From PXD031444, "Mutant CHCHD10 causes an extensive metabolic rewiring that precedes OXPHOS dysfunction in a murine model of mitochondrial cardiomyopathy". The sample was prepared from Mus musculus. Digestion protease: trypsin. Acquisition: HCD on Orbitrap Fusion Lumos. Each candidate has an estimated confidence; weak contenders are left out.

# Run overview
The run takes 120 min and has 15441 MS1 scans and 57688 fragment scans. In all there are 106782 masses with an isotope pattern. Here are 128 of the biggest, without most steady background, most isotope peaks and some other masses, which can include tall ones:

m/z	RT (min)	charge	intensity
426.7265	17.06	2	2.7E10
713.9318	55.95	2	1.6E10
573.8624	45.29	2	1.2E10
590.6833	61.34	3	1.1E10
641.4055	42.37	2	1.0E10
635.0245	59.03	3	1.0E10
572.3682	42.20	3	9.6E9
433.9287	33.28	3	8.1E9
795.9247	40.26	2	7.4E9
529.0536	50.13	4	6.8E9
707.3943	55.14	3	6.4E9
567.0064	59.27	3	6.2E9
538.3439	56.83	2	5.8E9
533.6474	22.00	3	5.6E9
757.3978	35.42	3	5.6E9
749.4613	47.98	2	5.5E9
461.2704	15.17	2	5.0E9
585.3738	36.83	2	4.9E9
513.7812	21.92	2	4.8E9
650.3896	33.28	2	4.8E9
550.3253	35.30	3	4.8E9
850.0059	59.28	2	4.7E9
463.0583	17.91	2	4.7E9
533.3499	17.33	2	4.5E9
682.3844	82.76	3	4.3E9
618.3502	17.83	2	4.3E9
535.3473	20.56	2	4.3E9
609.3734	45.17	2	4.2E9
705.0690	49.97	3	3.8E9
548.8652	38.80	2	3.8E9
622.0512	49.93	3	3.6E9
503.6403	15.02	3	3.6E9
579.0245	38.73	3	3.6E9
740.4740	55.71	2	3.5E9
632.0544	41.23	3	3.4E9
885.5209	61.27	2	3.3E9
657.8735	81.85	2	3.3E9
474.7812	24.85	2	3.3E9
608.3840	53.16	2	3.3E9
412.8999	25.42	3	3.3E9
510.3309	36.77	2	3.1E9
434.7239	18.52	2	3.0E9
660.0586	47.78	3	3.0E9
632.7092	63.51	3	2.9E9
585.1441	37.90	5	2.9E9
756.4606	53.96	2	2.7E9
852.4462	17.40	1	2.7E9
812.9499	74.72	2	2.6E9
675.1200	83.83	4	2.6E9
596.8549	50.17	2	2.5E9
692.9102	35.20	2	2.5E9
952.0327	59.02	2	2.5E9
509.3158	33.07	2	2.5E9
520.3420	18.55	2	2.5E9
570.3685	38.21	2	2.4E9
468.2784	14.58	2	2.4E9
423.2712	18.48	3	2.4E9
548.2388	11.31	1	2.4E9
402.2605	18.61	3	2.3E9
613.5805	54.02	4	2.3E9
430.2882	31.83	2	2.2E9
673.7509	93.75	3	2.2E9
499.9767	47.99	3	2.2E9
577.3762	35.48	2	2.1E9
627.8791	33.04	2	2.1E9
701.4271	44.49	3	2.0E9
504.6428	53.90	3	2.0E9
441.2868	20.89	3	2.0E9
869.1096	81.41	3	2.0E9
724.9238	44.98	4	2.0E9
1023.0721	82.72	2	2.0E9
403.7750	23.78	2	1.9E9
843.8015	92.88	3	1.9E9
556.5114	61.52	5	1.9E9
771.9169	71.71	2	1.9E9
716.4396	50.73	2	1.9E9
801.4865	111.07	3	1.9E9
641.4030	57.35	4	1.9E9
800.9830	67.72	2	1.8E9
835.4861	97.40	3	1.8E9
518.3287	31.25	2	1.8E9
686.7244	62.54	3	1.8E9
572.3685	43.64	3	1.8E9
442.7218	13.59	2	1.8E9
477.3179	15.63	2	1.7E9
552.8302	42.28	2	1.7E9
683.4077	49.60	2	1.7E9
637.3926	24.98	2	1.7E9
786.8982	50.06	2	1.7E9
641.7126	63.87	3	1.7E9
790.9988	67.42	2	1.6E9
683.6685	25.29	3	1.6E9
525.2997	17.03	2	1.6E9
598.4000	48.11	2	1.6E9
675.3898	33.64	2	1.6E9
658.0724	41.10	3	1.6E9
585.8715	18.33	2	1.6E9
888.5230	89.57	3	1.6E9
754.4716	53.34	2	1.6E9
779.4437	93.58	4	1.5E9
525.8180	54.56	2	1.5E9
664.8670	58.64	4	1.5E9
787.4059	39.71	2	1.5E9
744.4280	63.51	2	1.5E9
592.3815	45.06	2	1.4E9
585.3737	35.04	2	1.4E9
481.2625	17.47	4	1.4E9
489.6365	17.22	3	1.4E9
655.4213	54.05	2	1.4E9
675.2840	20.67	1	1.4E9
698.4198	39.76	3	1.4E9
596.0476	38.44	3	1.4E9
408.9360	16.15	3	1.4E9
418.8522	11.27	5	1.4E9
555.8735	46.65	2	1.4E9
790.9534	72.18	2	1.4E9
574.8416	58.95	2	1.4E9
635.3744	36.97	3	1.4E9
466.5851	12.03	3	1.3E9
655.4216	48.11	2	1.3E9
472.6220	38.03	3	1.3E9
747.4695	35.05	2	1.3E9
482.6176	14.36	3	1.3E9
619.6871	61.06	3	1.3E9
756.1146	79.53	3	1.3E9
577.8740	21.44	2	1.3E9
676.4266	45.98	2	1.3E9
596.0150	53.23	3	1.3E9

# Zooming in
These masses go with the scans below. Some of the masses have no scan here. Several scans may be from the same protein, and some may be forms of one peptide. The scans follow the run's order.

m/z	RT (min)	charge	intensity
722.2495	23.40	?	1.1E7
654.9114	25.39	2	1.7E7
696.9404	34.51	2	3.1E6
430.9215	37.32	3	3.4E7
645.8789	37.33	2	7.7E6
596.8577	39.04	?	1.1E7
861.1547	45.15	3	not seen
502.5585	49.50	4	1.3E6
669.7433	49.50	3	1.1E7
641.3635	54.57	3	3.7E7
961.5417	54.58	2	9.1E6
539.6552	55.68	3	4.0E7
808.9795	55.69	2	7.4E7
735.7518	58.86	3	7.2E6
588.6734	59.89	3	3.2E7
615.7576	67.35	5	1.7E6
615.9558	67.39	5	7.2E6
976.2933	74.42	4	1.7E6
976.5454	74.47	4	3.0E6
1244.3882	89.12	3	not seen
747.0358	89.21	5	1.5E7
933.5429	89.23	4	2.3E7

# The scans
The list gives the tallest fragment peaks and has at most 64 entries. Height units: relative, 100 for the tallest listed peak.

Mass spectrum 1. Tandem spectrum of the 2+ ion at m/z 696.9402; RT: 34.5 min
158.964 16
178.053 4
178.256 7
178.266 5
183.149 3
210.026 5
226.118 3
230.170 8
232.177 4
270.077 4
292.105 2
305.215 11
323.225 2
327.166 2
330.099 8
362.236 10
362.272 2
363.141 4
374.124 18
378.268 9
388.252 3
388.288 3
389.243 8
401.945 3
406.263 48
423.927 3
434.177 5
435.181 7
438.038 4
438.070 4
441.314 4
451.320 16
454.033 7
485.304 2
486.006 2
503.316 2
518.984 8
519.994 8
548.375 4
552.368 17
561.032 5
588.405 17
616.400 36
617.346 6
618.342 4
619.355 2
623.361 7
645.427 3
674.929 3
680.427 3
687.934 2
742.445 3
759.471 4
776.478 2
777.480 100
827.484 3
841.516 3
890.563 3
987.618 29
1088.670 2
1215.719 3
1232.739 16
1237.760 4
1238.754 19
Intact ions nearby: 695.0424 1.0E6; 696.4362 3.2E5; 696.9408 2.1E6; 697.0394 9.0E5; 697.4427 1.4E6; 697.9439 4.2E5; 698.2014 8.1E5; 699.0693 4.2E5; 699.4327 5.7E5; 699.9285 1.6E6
First choice: [TMTpro]-TPIPQTK[TMTpro] (99%)
Fragment annotation: 451.320 y1, 552.368 y2, 680.427 y3, 777.480 y4, 389.243 y4^2+, 890.563 y5, 987.618 y6, 406.263 b1, 503.316 b2, 616.400 b3, 841.516 b5, 759.471 y4-H2O, 485.304 b2-H2O, 378.268 a1, 588.405 a3, 687.934 parent-H2O^2+, 226.118 int(PQ), 327.166 int(PQT), 305.215 intact tag

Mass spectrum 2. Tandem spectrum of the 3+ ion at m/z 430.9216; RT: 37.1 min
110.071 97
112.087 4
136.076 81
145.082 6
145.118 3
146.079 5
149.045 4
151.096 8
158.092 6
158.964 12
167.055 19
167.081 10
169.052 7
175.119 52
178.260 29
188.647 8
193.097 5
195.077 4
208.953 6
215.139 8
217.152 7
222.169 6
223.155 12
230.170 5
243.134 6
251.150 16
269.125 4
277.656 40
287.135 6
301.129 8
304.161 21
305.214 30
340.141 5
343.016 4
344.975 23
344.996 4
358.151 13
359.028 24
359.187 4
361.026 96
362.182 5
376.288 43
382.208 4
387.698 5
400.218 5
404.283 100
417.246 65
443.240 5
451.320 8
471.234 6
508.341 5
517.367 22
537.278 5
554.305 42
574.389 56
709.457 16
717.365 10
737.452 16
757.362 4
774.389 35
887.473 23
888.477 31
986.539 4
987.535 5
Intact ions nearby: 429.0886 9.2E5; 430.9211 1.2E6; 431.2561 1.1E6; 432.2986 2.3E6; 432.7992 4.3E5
First choice: [TMTpro]-VIGYHLER (99%)
Fragment annotation: 175.119 y1, 304.161 y2, 417.246 y3, 554.305 y4, 277.656 y4^2+, 717.365 y5, 359.187 y5^2+, 774.389 y6, 387.698 y6^2+, 887.473 y7, 404.283 b1, 517.367 b2, 574.389 b3, 737.452 b4, 158.092 y1-NH3, 287.135 y2-NH3, 400.218 y3-NH3, 537.278 y4-NH3, 757.362 y6-NH3, 376.288 a1, 709.457 a4, 215.139 int(LE-CO), 223.155 int(HL-CO), 243.134 int(LE), 251.150 int(HL), 301.129 int(YH), 358.151 int(GYH), 471.234 int(IGYH), 110.071 Imm-H, 112.087 Imm-R-NH3, 136.076 Imm-Y, 305.214 intact tag

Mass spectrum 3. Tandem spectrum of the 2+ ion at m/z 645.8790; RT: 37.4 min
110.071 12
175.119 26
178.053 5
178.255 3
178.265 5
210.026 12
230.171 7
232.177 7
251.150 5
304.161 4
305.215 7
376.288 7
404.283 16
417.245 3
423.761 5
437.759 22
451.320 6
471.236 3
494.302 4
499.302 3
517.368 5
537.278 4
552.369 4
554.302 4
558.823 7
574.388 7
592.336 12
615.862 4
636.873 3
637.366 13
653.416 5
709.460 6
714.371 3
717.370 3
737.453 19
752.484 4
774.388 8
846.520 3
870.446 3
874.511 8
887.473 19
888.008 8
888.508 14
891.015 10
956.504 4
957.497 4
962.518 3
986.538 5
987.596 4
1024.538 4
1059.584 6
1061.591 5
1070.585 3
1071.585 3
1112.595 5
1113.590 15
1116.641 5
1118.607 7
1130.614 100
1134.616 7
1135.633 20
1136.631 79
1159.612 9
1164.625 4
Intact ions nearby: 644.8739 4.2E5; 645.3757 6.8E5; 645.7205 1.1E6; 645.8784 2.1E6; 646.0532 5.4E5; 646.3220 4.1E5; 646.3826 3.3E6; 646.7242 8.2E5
The same neutral mass as scan 2, in a different charge state and at about the same time. Recurring here: scan 2's b4, y1, y2, y3, y4, y5, y6 and y7.
First choice: [TMTpro]-VIGYHLER (99%)
Fragment annotation: 175.119 y1, 304.161 y2, 417.245 y3, 554.302 y4, 717.370 y5, 774.388 y6, 887.473 y7, 404.283 b1, 517.368 b2, 574.388 b3, 737.453 b4, 874.511 b5, 437.759 b5^2+, 987.596 b6, 494.302 b6^2+, 1116.641 b7, 558.823 b7^2+, 537.278 y4-NH3, 870.446 y7-NH3, 376.288 a1, 709.460 a4, 846.520 a5, 636.873 parent-H2O^2+, 637.366 parent-NH3^2+, 471.236 int(IGYH), 110.071 Imm-H, 305.215 intact tag

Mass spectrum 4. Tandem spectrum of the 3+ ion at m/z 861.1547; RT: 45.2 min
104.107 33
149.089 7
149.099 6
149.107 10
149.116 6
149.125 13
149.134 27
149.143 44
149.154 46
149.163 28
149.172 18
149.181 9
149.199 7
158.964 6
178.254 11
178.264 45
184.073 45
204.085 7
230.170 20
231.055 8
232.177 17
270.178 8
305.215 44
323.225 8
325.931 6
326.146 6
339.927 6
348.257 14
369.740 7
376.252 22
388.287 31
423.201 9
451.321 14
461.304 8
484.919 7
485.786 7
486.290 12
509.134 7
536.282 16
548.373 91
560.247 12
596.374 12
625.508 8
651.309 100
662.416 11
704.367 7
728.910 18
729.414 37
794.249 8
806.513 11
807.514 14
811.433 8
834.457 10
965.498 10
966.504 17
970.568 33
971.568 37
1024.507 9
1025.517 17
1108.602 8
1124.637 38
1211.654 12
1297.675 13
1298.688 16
First choice: [TMTpro]-AC[Carbamidomethyl]DPIYK[TMTpro]PGPPNNPK[TMTpro] selected as M+1 (99%)
Fragment annotation: 451.321 y1, 548.373 y2, 662.416 y3, 970.568 y6, 485.786 y6^2+, 1124.637 y8, 376.252 b1, 536.282 b2, 651.309 b3, 1024.507 b6, 728.910 b7^2+, 348.257 a1, 326.146 int(PNN), 423.201 int(PPNN), 806.513 int(PIYK[TMTpro]), 305.215 intact tag, 486.290 y6^2+ iso1, 729.414 b7^2+ iso1, 807.514 int(PIYK[TMTpro]) iso1, 971.568 y6 iso1, 1025.517 b6 iso1

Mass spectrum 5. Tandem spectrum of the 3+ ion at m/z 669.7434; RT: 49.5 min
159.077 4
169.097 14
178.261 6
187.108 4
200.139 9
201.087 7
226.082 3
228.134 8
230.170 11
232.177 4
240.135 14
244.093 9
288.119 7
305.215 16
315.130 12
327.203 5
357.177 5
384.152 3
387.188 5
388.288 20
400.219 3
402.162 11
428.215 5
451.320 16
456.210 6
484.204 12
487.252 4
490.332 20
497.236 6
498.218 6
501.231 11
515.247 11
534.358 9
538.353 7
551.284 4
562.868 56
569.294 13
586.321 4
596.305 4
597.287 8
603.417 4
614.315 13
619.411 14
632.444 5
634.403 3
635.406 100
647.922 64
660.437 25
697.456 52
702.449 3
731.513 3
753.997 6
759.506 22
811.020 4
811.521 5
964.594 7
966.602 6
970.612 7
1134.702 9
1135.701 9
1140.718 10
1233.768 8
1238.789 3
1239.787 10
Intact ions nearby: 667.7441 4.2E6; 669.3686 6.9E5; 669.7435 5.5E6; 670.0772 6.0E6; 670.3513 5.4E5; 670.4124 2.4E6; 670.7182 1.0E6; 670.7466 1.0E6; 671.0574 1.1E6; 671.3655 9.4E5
First choice: VSAENIVGIGK[TMTpro]PSK[TMTpro] (99%)
Fragment annotation: 451.320 y1, 538.353 y2, 635.406 y3, 534.358 y4^2+, 562.868 y5^2+, 619.411 y6^2+, 647.922 y7^2+, 697.456 y8^2+, 753.997 y9^2+, 811.020 y10^2+, 187.108 b2, 387.188 b4, 501.231 b5, 614.315 b6, 169.097 b2-H2O, 240.135 b3-H2O, 484.204 b5-NH3, 596.305 b6-H2O, 597.287 b6-NH3, 586.321 a6, 159.077 int(SA), 200.139 int(NI-CO), 201.087 int(AE), 226.082 int(EN-H2O), 228.134 int(NI), 244.093 int(EN), 288.119 int(SAE), 315.130 int(AEN), 327.203 int(NIV), 357.177 int(ENI), 402.162 int(SAEN), 428.215 int(AENI), 490.332 int(GK[TMTpro]), 603.417 int(IGK[TMTpro]), 660.437 int(GIGK[TMTpro]), 305.215 intact tag, 811.521 y10^2+ iso1

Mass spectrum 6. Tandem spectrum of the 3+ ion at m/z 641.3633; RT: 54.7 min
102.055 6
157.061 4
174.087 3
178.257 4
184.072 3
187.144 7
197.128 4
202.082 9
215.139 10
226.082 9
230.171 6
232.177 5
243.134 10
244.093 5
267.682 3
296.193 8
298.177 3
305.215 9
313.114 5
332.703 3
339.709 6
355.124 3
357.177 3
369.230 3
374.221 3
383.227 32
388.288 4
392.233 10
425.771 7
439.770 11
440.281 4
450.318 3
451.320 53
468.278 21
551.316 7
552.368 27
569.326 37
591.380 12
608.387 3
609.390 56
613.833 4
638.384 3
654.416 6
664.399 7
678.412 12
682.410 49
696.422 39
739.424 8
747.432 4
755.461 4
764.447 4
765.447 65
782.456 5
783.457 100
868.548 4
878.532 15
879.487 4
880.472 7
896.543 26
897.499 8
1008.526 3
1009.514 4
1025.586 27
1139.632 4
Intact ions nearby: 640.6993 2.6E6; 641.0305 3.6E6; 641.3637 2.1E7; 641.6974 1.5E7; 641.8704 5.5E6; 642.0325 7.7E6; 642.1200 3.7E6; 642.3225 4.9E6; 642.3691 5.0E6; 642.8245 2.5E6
First choice: [TMTpro]-YTLTLENSSGTK[TMTpro] (99%)
Fragment annotation: 451.320 y1, 552.368 y2, 609.390 y3, 696.422 y4, 392.233 y5^2+, 897.499 y6, 468.278 b1, 569.326 b2, 682.410 b3, 783.457 b4, 896.543 b5, 1025.586 b6, 1139.632 b7, 267.682 y2-H2O^2+, 591.380 y3-H2O, 296.193 y3-H2O^2+, 678.412 y4-H2O, 339.709 y4-H2O^2+, 383.227 y5-H2O^2+, 879.487 y6-H2O, 880.472 y6-NH3, 1008.526 y7-H2O, 1009.514 y7-NH3, 551.316 b2-H2O, 664.399 b3-H2O, 765.447 b4-H2O, 878.532 b5-H2O, 440.281 a1, 654.416 a3, 755.461 a4, 868.548 a5, 174.087 int(NS-CO), 184.072 int(NS-H2O), 187.144 int(TL-CO), 197.128 int(TL-H2O), 202.082 int(NS), 215.139 int(TL), 226.082 int(EN-H2O), 243.134 int(LE), 244.093 int(EN), 357.177 int(LEN), 102.055 Imm-E, 305.215 intact tag

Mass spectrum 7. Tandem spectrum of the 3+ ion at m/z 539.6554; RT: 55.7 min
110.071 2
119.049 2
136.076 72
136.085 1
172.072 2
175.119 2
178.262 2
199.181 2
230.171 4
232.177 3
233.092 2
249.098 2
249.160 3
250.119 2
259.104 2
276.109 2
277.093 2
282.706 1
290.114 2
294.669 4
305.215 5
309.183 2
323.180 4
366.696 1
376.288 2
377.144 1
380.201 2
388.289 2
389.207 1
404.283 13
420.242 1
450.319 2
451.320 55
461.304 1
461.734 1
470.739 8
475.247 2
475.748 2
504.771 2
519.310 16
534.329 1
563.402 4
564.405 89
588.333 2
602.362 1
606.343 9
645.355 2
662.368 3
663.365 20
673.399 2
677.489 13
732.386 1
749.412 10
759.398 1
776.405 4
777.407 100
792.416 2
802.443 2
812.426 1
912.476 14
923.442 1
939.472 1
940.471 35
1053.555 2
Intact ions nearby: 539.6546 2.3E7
First choice: [TMTpro]-VDSGNYILK[TMTpro] (99%)
Fragment annotation: 451.320 y1, 564.405 y2, 282.706 y2^2+, 677.489 y3, 404.283 b1, 519.310 b2, 606.343 b3, 663.365 b4, 777.407 b5, 940.471 b6, 1053.555 b7, 588.333 b3-H2O, 645.355 b4-H2O, 759.398 b5-H2O, 923.442 b6-NH3, 376.288 a1, 749.412 a5, 912.476 a6, 172.072 int(GN), 259.104 int(SGN), 136.076 Imm-Y, 305.215 intact tag

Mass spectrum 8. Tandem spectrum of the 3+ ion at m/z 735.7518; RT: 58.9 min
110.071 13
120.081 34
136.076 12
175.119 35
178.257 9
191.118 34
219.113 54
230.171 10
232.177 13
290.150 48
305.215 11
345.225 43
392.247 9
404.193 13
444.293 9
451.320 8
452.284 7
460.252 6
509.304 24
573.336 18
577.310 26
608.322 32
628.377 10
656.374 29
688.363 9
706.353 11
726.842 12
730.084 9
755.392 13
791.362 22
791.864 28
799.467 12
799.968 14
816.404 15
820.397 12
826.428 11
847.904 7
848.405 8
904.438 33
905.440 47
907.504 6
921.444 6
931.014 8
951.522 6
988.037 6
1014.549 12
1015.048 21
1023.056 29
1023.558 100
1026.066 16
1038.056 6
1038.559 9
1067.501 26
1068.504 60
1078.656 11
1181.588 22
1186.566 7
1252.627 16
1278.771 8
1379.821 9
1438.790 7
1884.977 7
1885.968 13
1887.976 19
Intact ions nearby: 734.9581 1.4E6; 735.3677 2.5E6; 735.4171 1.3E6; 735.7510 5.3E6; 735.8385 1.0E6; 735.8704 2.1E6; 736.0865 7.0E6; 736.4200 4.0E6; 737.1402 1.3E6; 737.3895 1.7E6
First choice: [TMTpro]-STDFATSLSVK[TMTpro]DAVR (99%)
Fragment annotation: 175.119 y1, 345.225 y3, 460.252 y4, 1078.656 y7, 1278.771 y9, 1379.821 y10, 799.467 y12^2+, 907.504 y14^2+, 392.247 b1, 608.322 b3, 755.392 b4, 826.428 b5, 931.014 b12^2+, 120.081 Imm-F, 305.215 intact tag, 799.968 y12^2+ iso1

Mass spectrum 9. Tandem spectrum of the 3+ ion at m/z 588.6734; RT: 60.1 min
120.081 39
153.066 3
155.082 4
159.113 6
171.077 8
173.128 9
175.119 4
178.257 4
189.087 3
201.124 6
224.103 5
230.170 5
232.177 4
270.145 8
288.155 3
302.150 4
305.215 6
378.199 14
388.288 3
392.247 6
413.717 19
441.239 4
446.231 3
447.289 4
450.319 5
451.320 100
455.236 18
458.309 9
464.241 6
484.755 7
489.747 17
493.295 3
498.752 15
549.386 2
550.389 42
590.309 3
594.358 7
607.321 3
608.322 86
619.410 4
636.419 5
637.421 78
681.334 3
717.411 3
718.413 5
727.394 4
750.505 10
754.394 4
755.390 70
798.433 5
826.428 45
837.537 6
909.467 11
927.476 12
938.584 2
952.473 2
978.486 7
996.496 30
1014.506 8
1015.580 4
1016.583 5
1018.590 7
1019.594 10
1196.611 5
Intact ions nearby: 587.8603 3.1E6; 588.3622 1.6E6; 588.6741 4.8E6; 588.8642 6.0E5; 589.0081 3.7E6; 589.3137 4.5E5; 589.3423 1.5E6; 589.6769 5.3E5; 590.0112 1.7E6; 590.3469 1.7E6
Against scan 8, this peptide measures about 441.24 Da lighter. Recurring here: scan 8's b1, b3, b4 and b5. Moved by the same mass: scan 8's y7 to 637.421 (y3 here), y9 to 837.537 (y5 here), y10 to 938.584 (y6 here).
First choice: [TMTpro]-STDFATSLSVK[TMTpro] (99%)
Fragment annotation: 451.320 y1, 550.389 y2, 637.421 y3, 750.505 y4, 837.537 y5, 938.584 y6, 392.247 b1, 493.295 b2, 608.322 b3, 755.390 b4, 826.428 b5, 927.476 b6, 1014.506 b7, 619.410 y3-H2O, 590.309 b3-H2O, 909.467 b6-H2O, 996.496 b7-H2O, 1196.611 b9-H2O, 727.394 a4, 798.433 a5, 171.077 int(TS-H2O), 173.128 int(SL-CO), 189.087 int(TS), 201.124 int(SL), 270.145 int(SLS-H2O), 288.155 int(SLS), 120.081 Imm-F, 305.215 intact tag

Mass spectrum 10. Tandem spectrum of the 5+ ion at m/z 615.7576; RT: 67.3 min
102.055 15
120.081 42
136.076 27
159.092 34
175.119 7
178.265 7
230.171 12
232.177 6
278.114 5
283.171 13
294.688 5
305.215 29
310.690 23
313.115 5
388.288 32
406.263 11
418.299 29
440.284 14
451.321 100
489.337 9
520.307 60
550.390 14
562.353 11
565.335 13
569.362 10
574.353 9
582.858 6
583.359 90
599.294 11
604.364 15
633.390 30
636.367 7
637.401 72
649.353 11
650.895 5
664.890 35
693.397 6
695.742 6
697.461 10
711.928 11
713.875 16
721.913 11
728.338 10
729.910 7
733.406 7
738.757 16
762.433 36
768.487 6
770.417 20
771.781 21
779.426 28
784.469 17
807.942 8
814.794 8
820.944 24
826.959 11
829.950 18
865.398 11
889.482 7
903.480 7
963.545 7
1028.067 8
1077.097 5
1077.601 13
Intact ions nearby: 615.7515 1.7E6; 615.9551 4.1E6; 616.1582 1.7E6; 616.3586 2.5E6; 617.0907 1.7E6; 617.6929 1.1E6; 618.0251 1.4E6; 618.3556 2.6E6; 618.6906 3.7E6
First choice: [TMTpro]-TNLEVEK[TMTpro]LLEK[TMTpro]HEYNFR (99%)
Fragment annotation: 175.119 y1, 599.294 y4, 728.338 y5, 865.398 y6, 649.353 y7^2+, 713.875 y8^2+, 770.417 y9^2+, 826.959 y10^2+, 695.742 y11^3+, 738.757 y12^3+, 771.781 y13^3+, 814.794 y14^3+, 406.263 b1, 520.307 b2, 633.390 b3, 762.433 b4, 711.928 b7^2+, 102.055 Imm-E, 120.081 Imm-F, 136.076 Imm-Y, 305.215 intact tag

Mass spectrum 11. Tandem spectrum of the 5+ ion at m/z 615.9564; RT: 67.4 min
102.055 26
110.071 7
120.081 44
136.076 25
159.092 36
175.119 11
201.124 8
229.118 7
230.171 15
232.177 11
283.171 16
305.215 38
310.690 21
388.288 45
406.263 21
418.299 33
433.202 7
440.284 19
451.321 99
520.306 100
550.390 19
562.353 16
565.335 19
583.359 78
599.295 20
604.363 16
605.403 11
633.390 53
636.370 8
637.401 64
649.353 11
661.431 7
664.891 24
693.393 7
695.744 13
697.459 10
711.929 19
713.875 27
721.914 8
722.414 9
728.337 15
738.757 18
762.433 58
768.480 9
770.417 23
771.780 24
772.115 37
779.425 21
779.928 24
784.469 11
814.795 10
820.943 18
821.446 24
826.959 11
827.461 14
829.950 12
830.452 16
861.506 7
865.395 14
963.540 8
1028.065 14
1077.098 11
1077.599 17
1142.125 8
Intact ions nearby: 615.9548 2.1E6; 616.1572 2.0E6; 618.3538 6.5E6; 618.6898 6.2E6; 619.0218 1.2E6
First choice: [TMTpro]-TNLEVEK[TMTpro]LLEK[TMTpro]HEYNFR selected as M+1 (99%)
Fragment annotation: 175.119 y1, 599.295 y4, 728.337 y5, 865.395 y6, 433.202 y6^2+, 649.353 y7^2+, 713.875 y8^2+, 770.417 y9^2+, 826.959 y10^2+, 695.744 y11^3+, 738.757 y12^3+, 771.780 y13^3+, 814.795 y14^3+, 406.263 b1, 520.306 b2, 633.390 b3, 762.433 b4, 861.506 b5, 711.929 b7^2+, 102.055 Imm-E, 110.071 Imm-H, 120.081 Imm-F, 136.076 Imm-Y, 305.215 intact tag, 772.115 y13^3+ iso1, 827.461 y10^2+ iso1

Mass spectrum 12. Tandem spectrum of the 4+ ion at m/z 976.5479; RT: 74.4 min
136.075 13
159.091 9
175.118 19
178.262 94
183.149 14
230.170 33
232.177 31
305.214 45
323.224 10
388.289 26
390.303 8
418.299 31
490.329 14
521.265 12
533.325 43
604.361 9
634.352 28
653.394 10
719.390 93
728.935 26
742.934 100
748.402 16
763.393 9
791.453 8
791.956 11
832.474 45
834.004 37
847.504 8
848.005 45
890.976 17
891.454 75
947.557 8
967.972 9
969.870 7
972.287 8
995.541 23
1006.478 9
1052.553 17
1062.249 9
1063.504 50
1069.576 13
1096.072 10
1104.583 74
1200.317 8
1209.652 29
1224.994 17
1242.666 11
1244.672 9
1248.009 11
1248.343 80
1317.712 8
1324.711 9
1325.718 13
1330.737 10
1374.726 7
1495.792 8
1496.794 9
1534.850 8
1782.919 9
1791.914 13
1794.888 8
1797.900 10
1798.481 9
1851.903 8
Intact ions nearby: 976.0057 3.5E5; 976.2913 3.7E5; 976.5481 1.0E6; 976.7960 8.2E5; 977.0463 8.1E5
First choice: [TMTpro]-IDADIYGK[TMTpro]PIPTTQWVK[TMTpro]GDQELSSTAR selected as M+1 (99%)
Fragment annotation: 175.118 y1, 521.265 y5, 634.352 y6, 763.393 y7, 891.454 y8, 1006.478 y9, 1063.504 y10, 1495.792 y11, 748.402 y11^2+, 890.976 y13^2+, 1104.583 y17^2+, 1209.652 y19^2+, 969.870 y21^3+, 418.299 b1, 533.325 b2, 604.361 b3, 719.390 b4, 832.474 b5, 995.541 b6, 1052.553 b7, 742.934 b8^2+, 791.453 b9^2+, 848.005 b10^2+, 1096.072 y17-NH3^2+, 390.303 a1, 490.329 int(GK[TMTpro]), 653.394 int(YGK[TMTpro]), 136.075 Imm-Y, 159.091 Imm-W, 305.214 intact tag, 791.956 b9^2+ iso1, 1496.794 y11 iso1

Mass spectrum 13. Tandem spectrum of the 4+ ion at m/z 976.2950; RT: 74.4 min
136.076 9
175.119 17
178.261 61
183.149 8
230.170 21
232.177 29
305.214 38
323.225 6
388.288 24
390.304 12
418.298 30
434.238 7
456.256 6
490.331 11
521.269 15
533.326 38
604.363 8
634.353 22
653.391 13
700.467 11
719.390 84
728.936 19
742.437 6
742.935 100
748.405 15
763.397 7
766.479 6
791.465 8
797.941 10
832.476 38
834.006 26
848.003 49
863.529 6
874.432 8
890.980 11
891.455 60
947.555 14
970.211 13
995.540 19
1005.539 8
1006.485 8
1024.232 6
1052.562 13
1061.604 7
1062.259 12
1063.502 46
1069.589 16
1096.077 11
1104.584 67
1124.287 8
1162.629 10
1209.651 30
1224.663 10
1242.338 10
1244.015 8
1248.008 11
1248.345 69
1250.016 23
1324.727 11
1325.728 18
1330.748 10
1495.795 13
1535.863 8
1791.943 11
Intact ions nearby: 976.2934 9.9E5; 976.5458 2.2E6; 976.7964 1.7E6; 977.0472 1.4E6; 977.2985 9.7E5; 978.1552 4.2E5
First choice: [TMTpro]-IDADIYGK[TMTpro]PIPTTQWVK[TMTpro]GDQELSSTAR (99%)
Fragment annotation: 175.119 y1, 434.238 y4, 521.269 y5, 634.353 y6, 763.397 y7, 891.455 y8, 1006.485 y9, 1063.502 y10, 1495.795 y11, 748.405 y11^2+, 797.941 y12^2+, 890.980 y13^2+, 1005.539 y15^2+, 1104.584 y17^2+, 1209.651 y19^2+, 1024.232 y22^3+, 418.298 b1, 533.326 b2, 604.363 b3, 719.390 b4, 832.476 b5, 995.540 b6, 1052.562 b7, 742.935 b8^2+, 791.465 b9^2+, 848.003 b10^2+, 1061.604 b14^2+, 874.432 y8-NH3, 1096.077 y17-NH3^2+, 390.304 a1, 490.331 int(GK[TMTpro]), 653.391 int(YGK[TMTpro]), 700.467 int(GK[TMTpro]PI), 766.479 int(IYGK[TMTpro]), 136.076 Imm-Y, 305.214 intact tag

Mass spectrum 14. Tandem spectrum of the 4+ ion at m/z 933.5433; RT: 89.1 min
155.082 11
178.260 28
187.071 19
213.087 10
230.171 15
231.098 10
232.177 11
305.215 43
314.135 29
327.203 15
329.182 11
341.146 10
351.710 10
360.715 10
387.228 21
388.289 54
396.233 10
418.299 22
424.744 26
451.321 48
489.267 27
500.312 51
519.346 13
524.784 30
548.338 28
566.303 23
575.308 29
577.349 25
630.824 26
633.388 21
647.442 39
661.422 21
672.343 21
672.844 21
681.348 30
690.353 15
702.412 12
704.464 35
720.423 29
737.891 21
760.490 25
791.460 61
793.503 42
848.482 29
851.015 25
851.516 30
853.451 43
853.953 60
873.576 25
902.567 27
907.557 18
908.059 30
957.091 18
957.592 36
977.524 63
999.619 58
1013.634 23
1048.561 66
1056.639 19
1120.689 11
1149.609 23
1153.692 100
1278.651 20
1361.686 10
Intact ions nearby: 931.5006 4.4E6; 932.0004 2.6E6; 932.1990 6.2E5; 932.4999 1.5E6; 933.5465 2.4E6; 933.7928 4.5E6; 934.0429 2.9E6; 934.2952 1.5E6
First choice: [TMTpro]-LTNSAGEATETLNVIVLDK[TMTpro]PGPPTGPVK[TMTpro] (99%)
Fragment annotation: 451.321 y1, 647.442 y3, 704.464 y4, 902.567 y6, 999.619 y7, 500.312 y7^2+, 1056.639 y8, 1153.692 y9, 577.349 y9^2+, 793.503 y10^2+, 851.015 y11^2+, 907.557 y12^2+, 957.091 y13^2+, 1013.634 y14^2+, 418.299 b1, 519.346 b2, 633.388 b3, 720.423 b4, 791.460 b5, 848.482 b6, 977.524 b7, 1048.561 b8, 1149.609 b9, 1278.651 b10, 702.412 b4-H2O, 1361.686 b11-H2O, 155.082 int(PG), 187.071 int(GE), 213.087 int(TE-H2O), 231.098 int(TE), 327.203 int(LNV), 329.182 int(TLN), 548.338 int(DK[TMTpro]), 661.422 int(LDK[TMTpro]), 760.490 int(VLDK[TMTpro]), 305.215 intact tag, 851.516 y11^2+ iso1, 908.059 y12^2+ iso1, 957.592 y13^2+ iso1

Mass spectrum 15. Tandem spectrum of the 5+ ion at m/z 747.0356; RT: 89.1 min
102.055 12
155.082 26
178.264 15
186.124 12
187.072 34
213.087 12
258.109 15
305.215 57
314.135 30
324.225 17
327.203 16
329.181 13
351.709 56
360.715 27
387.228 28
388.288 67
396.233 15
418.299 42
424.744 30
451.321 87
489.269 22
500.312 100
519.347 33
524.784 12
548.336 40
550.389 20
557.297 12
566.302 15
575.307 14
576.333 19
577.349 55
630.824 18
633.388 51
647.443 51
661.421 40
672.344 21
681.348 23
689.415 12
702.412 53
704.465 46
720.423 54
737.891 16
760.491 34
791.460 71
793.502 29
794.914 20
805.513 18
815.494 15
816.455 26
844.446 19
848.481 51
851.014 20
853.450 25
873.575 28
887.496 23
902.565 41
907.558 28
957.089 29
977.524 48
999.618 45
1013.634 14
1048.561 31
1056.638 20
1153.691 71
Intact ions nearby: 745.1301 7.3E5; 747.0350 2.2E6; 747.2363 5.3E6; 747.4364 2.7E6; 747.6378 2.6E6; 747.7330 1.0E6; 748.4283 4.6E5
The same neutral mass as scan 14, in a different charge state and at about the same time. Shared peaks include that scan's y8, y9, y9^2+, y10^2+, y11^2+, y12^2+, y13^2+ and y14^2+.
First choice: [TMTpro]-LTNSAGEATETLNVIVLDK[TMTpro]PGPPTGPVK[TMTpro] (99%)
Fragment annotation: 451.321 y1, 550.389 y2, 647.443 y3, 324.225 y3^2+, 704.465 y4, 805.513 y5, 902.565 y6, 999.618 y7, 500.312 y7^2+, 1056.638 y8, 1153.691 y9, 577.349 y9^2+, 793.502 y10^2+, 851.014 y11^2+, 907.558 y12^2+, 957.089 y13^2+, 1013.634 y14^2+, 418.299 b1, 519.347 b2, 633.388 b3, 720.423 b4, 791.460 b5, 848.481 b6, 977.524 b7, 1048.561 b8, 702.412 b4-H2O, 155.082 int(PG), 187.072 int(GE), 258.109 int(AGE), 327.203 int(LNV), 329.181 int(TLN), 548.336 int(DK[TMTpro]), 661.421 int(LDK[TMTpro]), 760.491 int(VLDK[TMTpro]), 102.055 Imm-E, 305.215 intact tag

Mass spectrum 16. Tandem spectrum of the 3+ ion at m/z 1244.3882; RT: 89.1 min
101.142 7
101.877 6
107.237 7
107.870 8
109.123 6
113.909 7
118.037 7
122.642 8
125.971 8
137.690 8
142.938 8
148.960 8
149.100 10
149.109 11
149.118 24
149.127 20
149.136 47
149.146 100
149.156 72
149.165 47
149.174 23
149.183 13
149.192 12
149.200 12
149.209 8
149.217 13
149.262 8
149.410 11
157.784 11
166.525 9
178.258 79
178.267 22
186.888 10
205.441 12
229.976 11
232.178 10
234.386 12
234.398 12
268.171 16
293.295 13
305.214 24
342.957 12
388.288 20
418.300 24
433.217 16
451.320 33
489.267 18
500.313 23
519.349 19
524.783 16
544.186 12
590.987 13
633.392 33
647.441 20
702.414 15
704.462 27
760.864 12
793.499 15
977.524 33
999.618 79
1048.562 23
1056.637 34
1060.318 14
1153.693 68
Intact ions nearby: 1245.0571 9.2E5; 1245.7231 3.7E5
The same neutral mass as scan 15, in a different charge state and at about the same time. Recurring here: that scan's y1, y3, y4, y7, y7^2+, y8, y9 and y10^2+.
First choice: [TMTpro]-LTNSAGEATETLNVIVLDK[TMTpro]PGPPTGPVK[TMTpro] (90%)
Fragment annotation: 451.320 y1, 647.441 y3, 704.462 y4, 999.618 y7, 500.313 y7^2+, 1056.637 y8, 1153.693 y9, 793.499 y10^2+, 418.300 b1, 519.349 b2, 633.392 b3, 977.524 b7, 1048.562 b8, 702.414 b4-H2O, 305.214 intact tag

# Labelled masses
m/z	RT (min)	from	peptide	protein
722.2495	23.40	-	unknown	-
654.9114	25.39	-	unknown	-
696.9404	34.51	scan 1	[TMTpro]-TPIPQTK[TMTpro]	Ttn
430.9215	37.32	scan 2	[TMTpro]-VIGYHLER	Ttn
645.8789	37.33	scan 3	[TMTpro]-VIGYHLER	Ttn
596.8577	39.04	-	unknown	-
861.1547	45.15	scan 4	[TMTpro]-AC[Carbamidomethyl]DPIYK[TMTpro]PGPPNNPK[TMTpro] selected as M+1	Ttn
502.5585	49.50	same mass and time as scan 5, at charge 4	VSAENIVGIGK[TMTpro]PSK[TMTpro]	Ttn
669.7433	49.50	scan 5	VSAENIVGIGK[TMTpro]PSK[TMTpro]	Ttn
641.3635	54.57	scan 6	[TMTpro]-YTLTLENSSGTK[TMTpro]	Ttn
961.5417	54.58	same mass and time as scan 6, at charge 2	[TMTpro]-YTLTLENSSGTK[TMTpro]	Ttn
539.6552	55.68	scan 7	[TMTpro]-VDSGNYILK[TMTpro]	Ttn
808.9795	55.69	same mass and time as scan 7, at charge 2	[TMTpro]-VDSGNYILK[TMTpro]	Ttn
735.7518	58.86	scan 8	[TMTpro]-STDFATSLSVK[TMTpro]DAVR	Ttn
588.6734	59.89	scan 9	[TMTpro]-STDFATSLSVK[TMTpro]	Ttn
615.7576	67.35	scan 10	[TMTpro]-TNLEVEK[TMTpro]LLEK[TMTpro]HEYNFR	Ttn
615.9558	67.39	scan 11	[TMTpro]-TNLEVEK[TMTpro]LLEK[TMTpro]HEYNFR selected as M+1	Ttn
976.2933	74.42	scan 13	[TMTpro]-IDADIYGK[TMTpro]PIPTTQWVK[TMTpro]GDQELSSTAR	Ttn
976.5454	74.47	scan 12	[TMTpro]-IDADIYGK[TMTpro]PIPTTQWVK[TMTpro]GDQELSSTAR selected as M+1	Ttn
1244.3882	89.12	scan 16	[TMTpro]-LTNSAGEATETLNVIVLDK[TMTpro]PGPPTGPVK[TMTpro]	Ttn
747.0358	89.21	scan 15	[TMTpro]-LTNSAGEATETLNVIVLDK[TMTpro]PGPPTGPVK[TMTpro]	Ttn
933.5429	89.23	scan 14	[TMTpro]-LTNSAGEATETLNVIVLDK[TMTpro]PGPPTGPVK[TMTpro]	Ttn

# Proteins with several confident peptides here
- Scans 1, 2, 3, 4, 5, 6, 7, 8, 9, 10, 11, 12, 13, 14, 15 and 16: 11 peptides of Titin (Ttn, A2ASS6). These scans cover residues 24011-24038, 24161-24168, 24182-24188, 24204-24217, 24352-24378, 24383-24406, 24620-24634, 24685-24701 and 24800-24811 of its 35213 residues.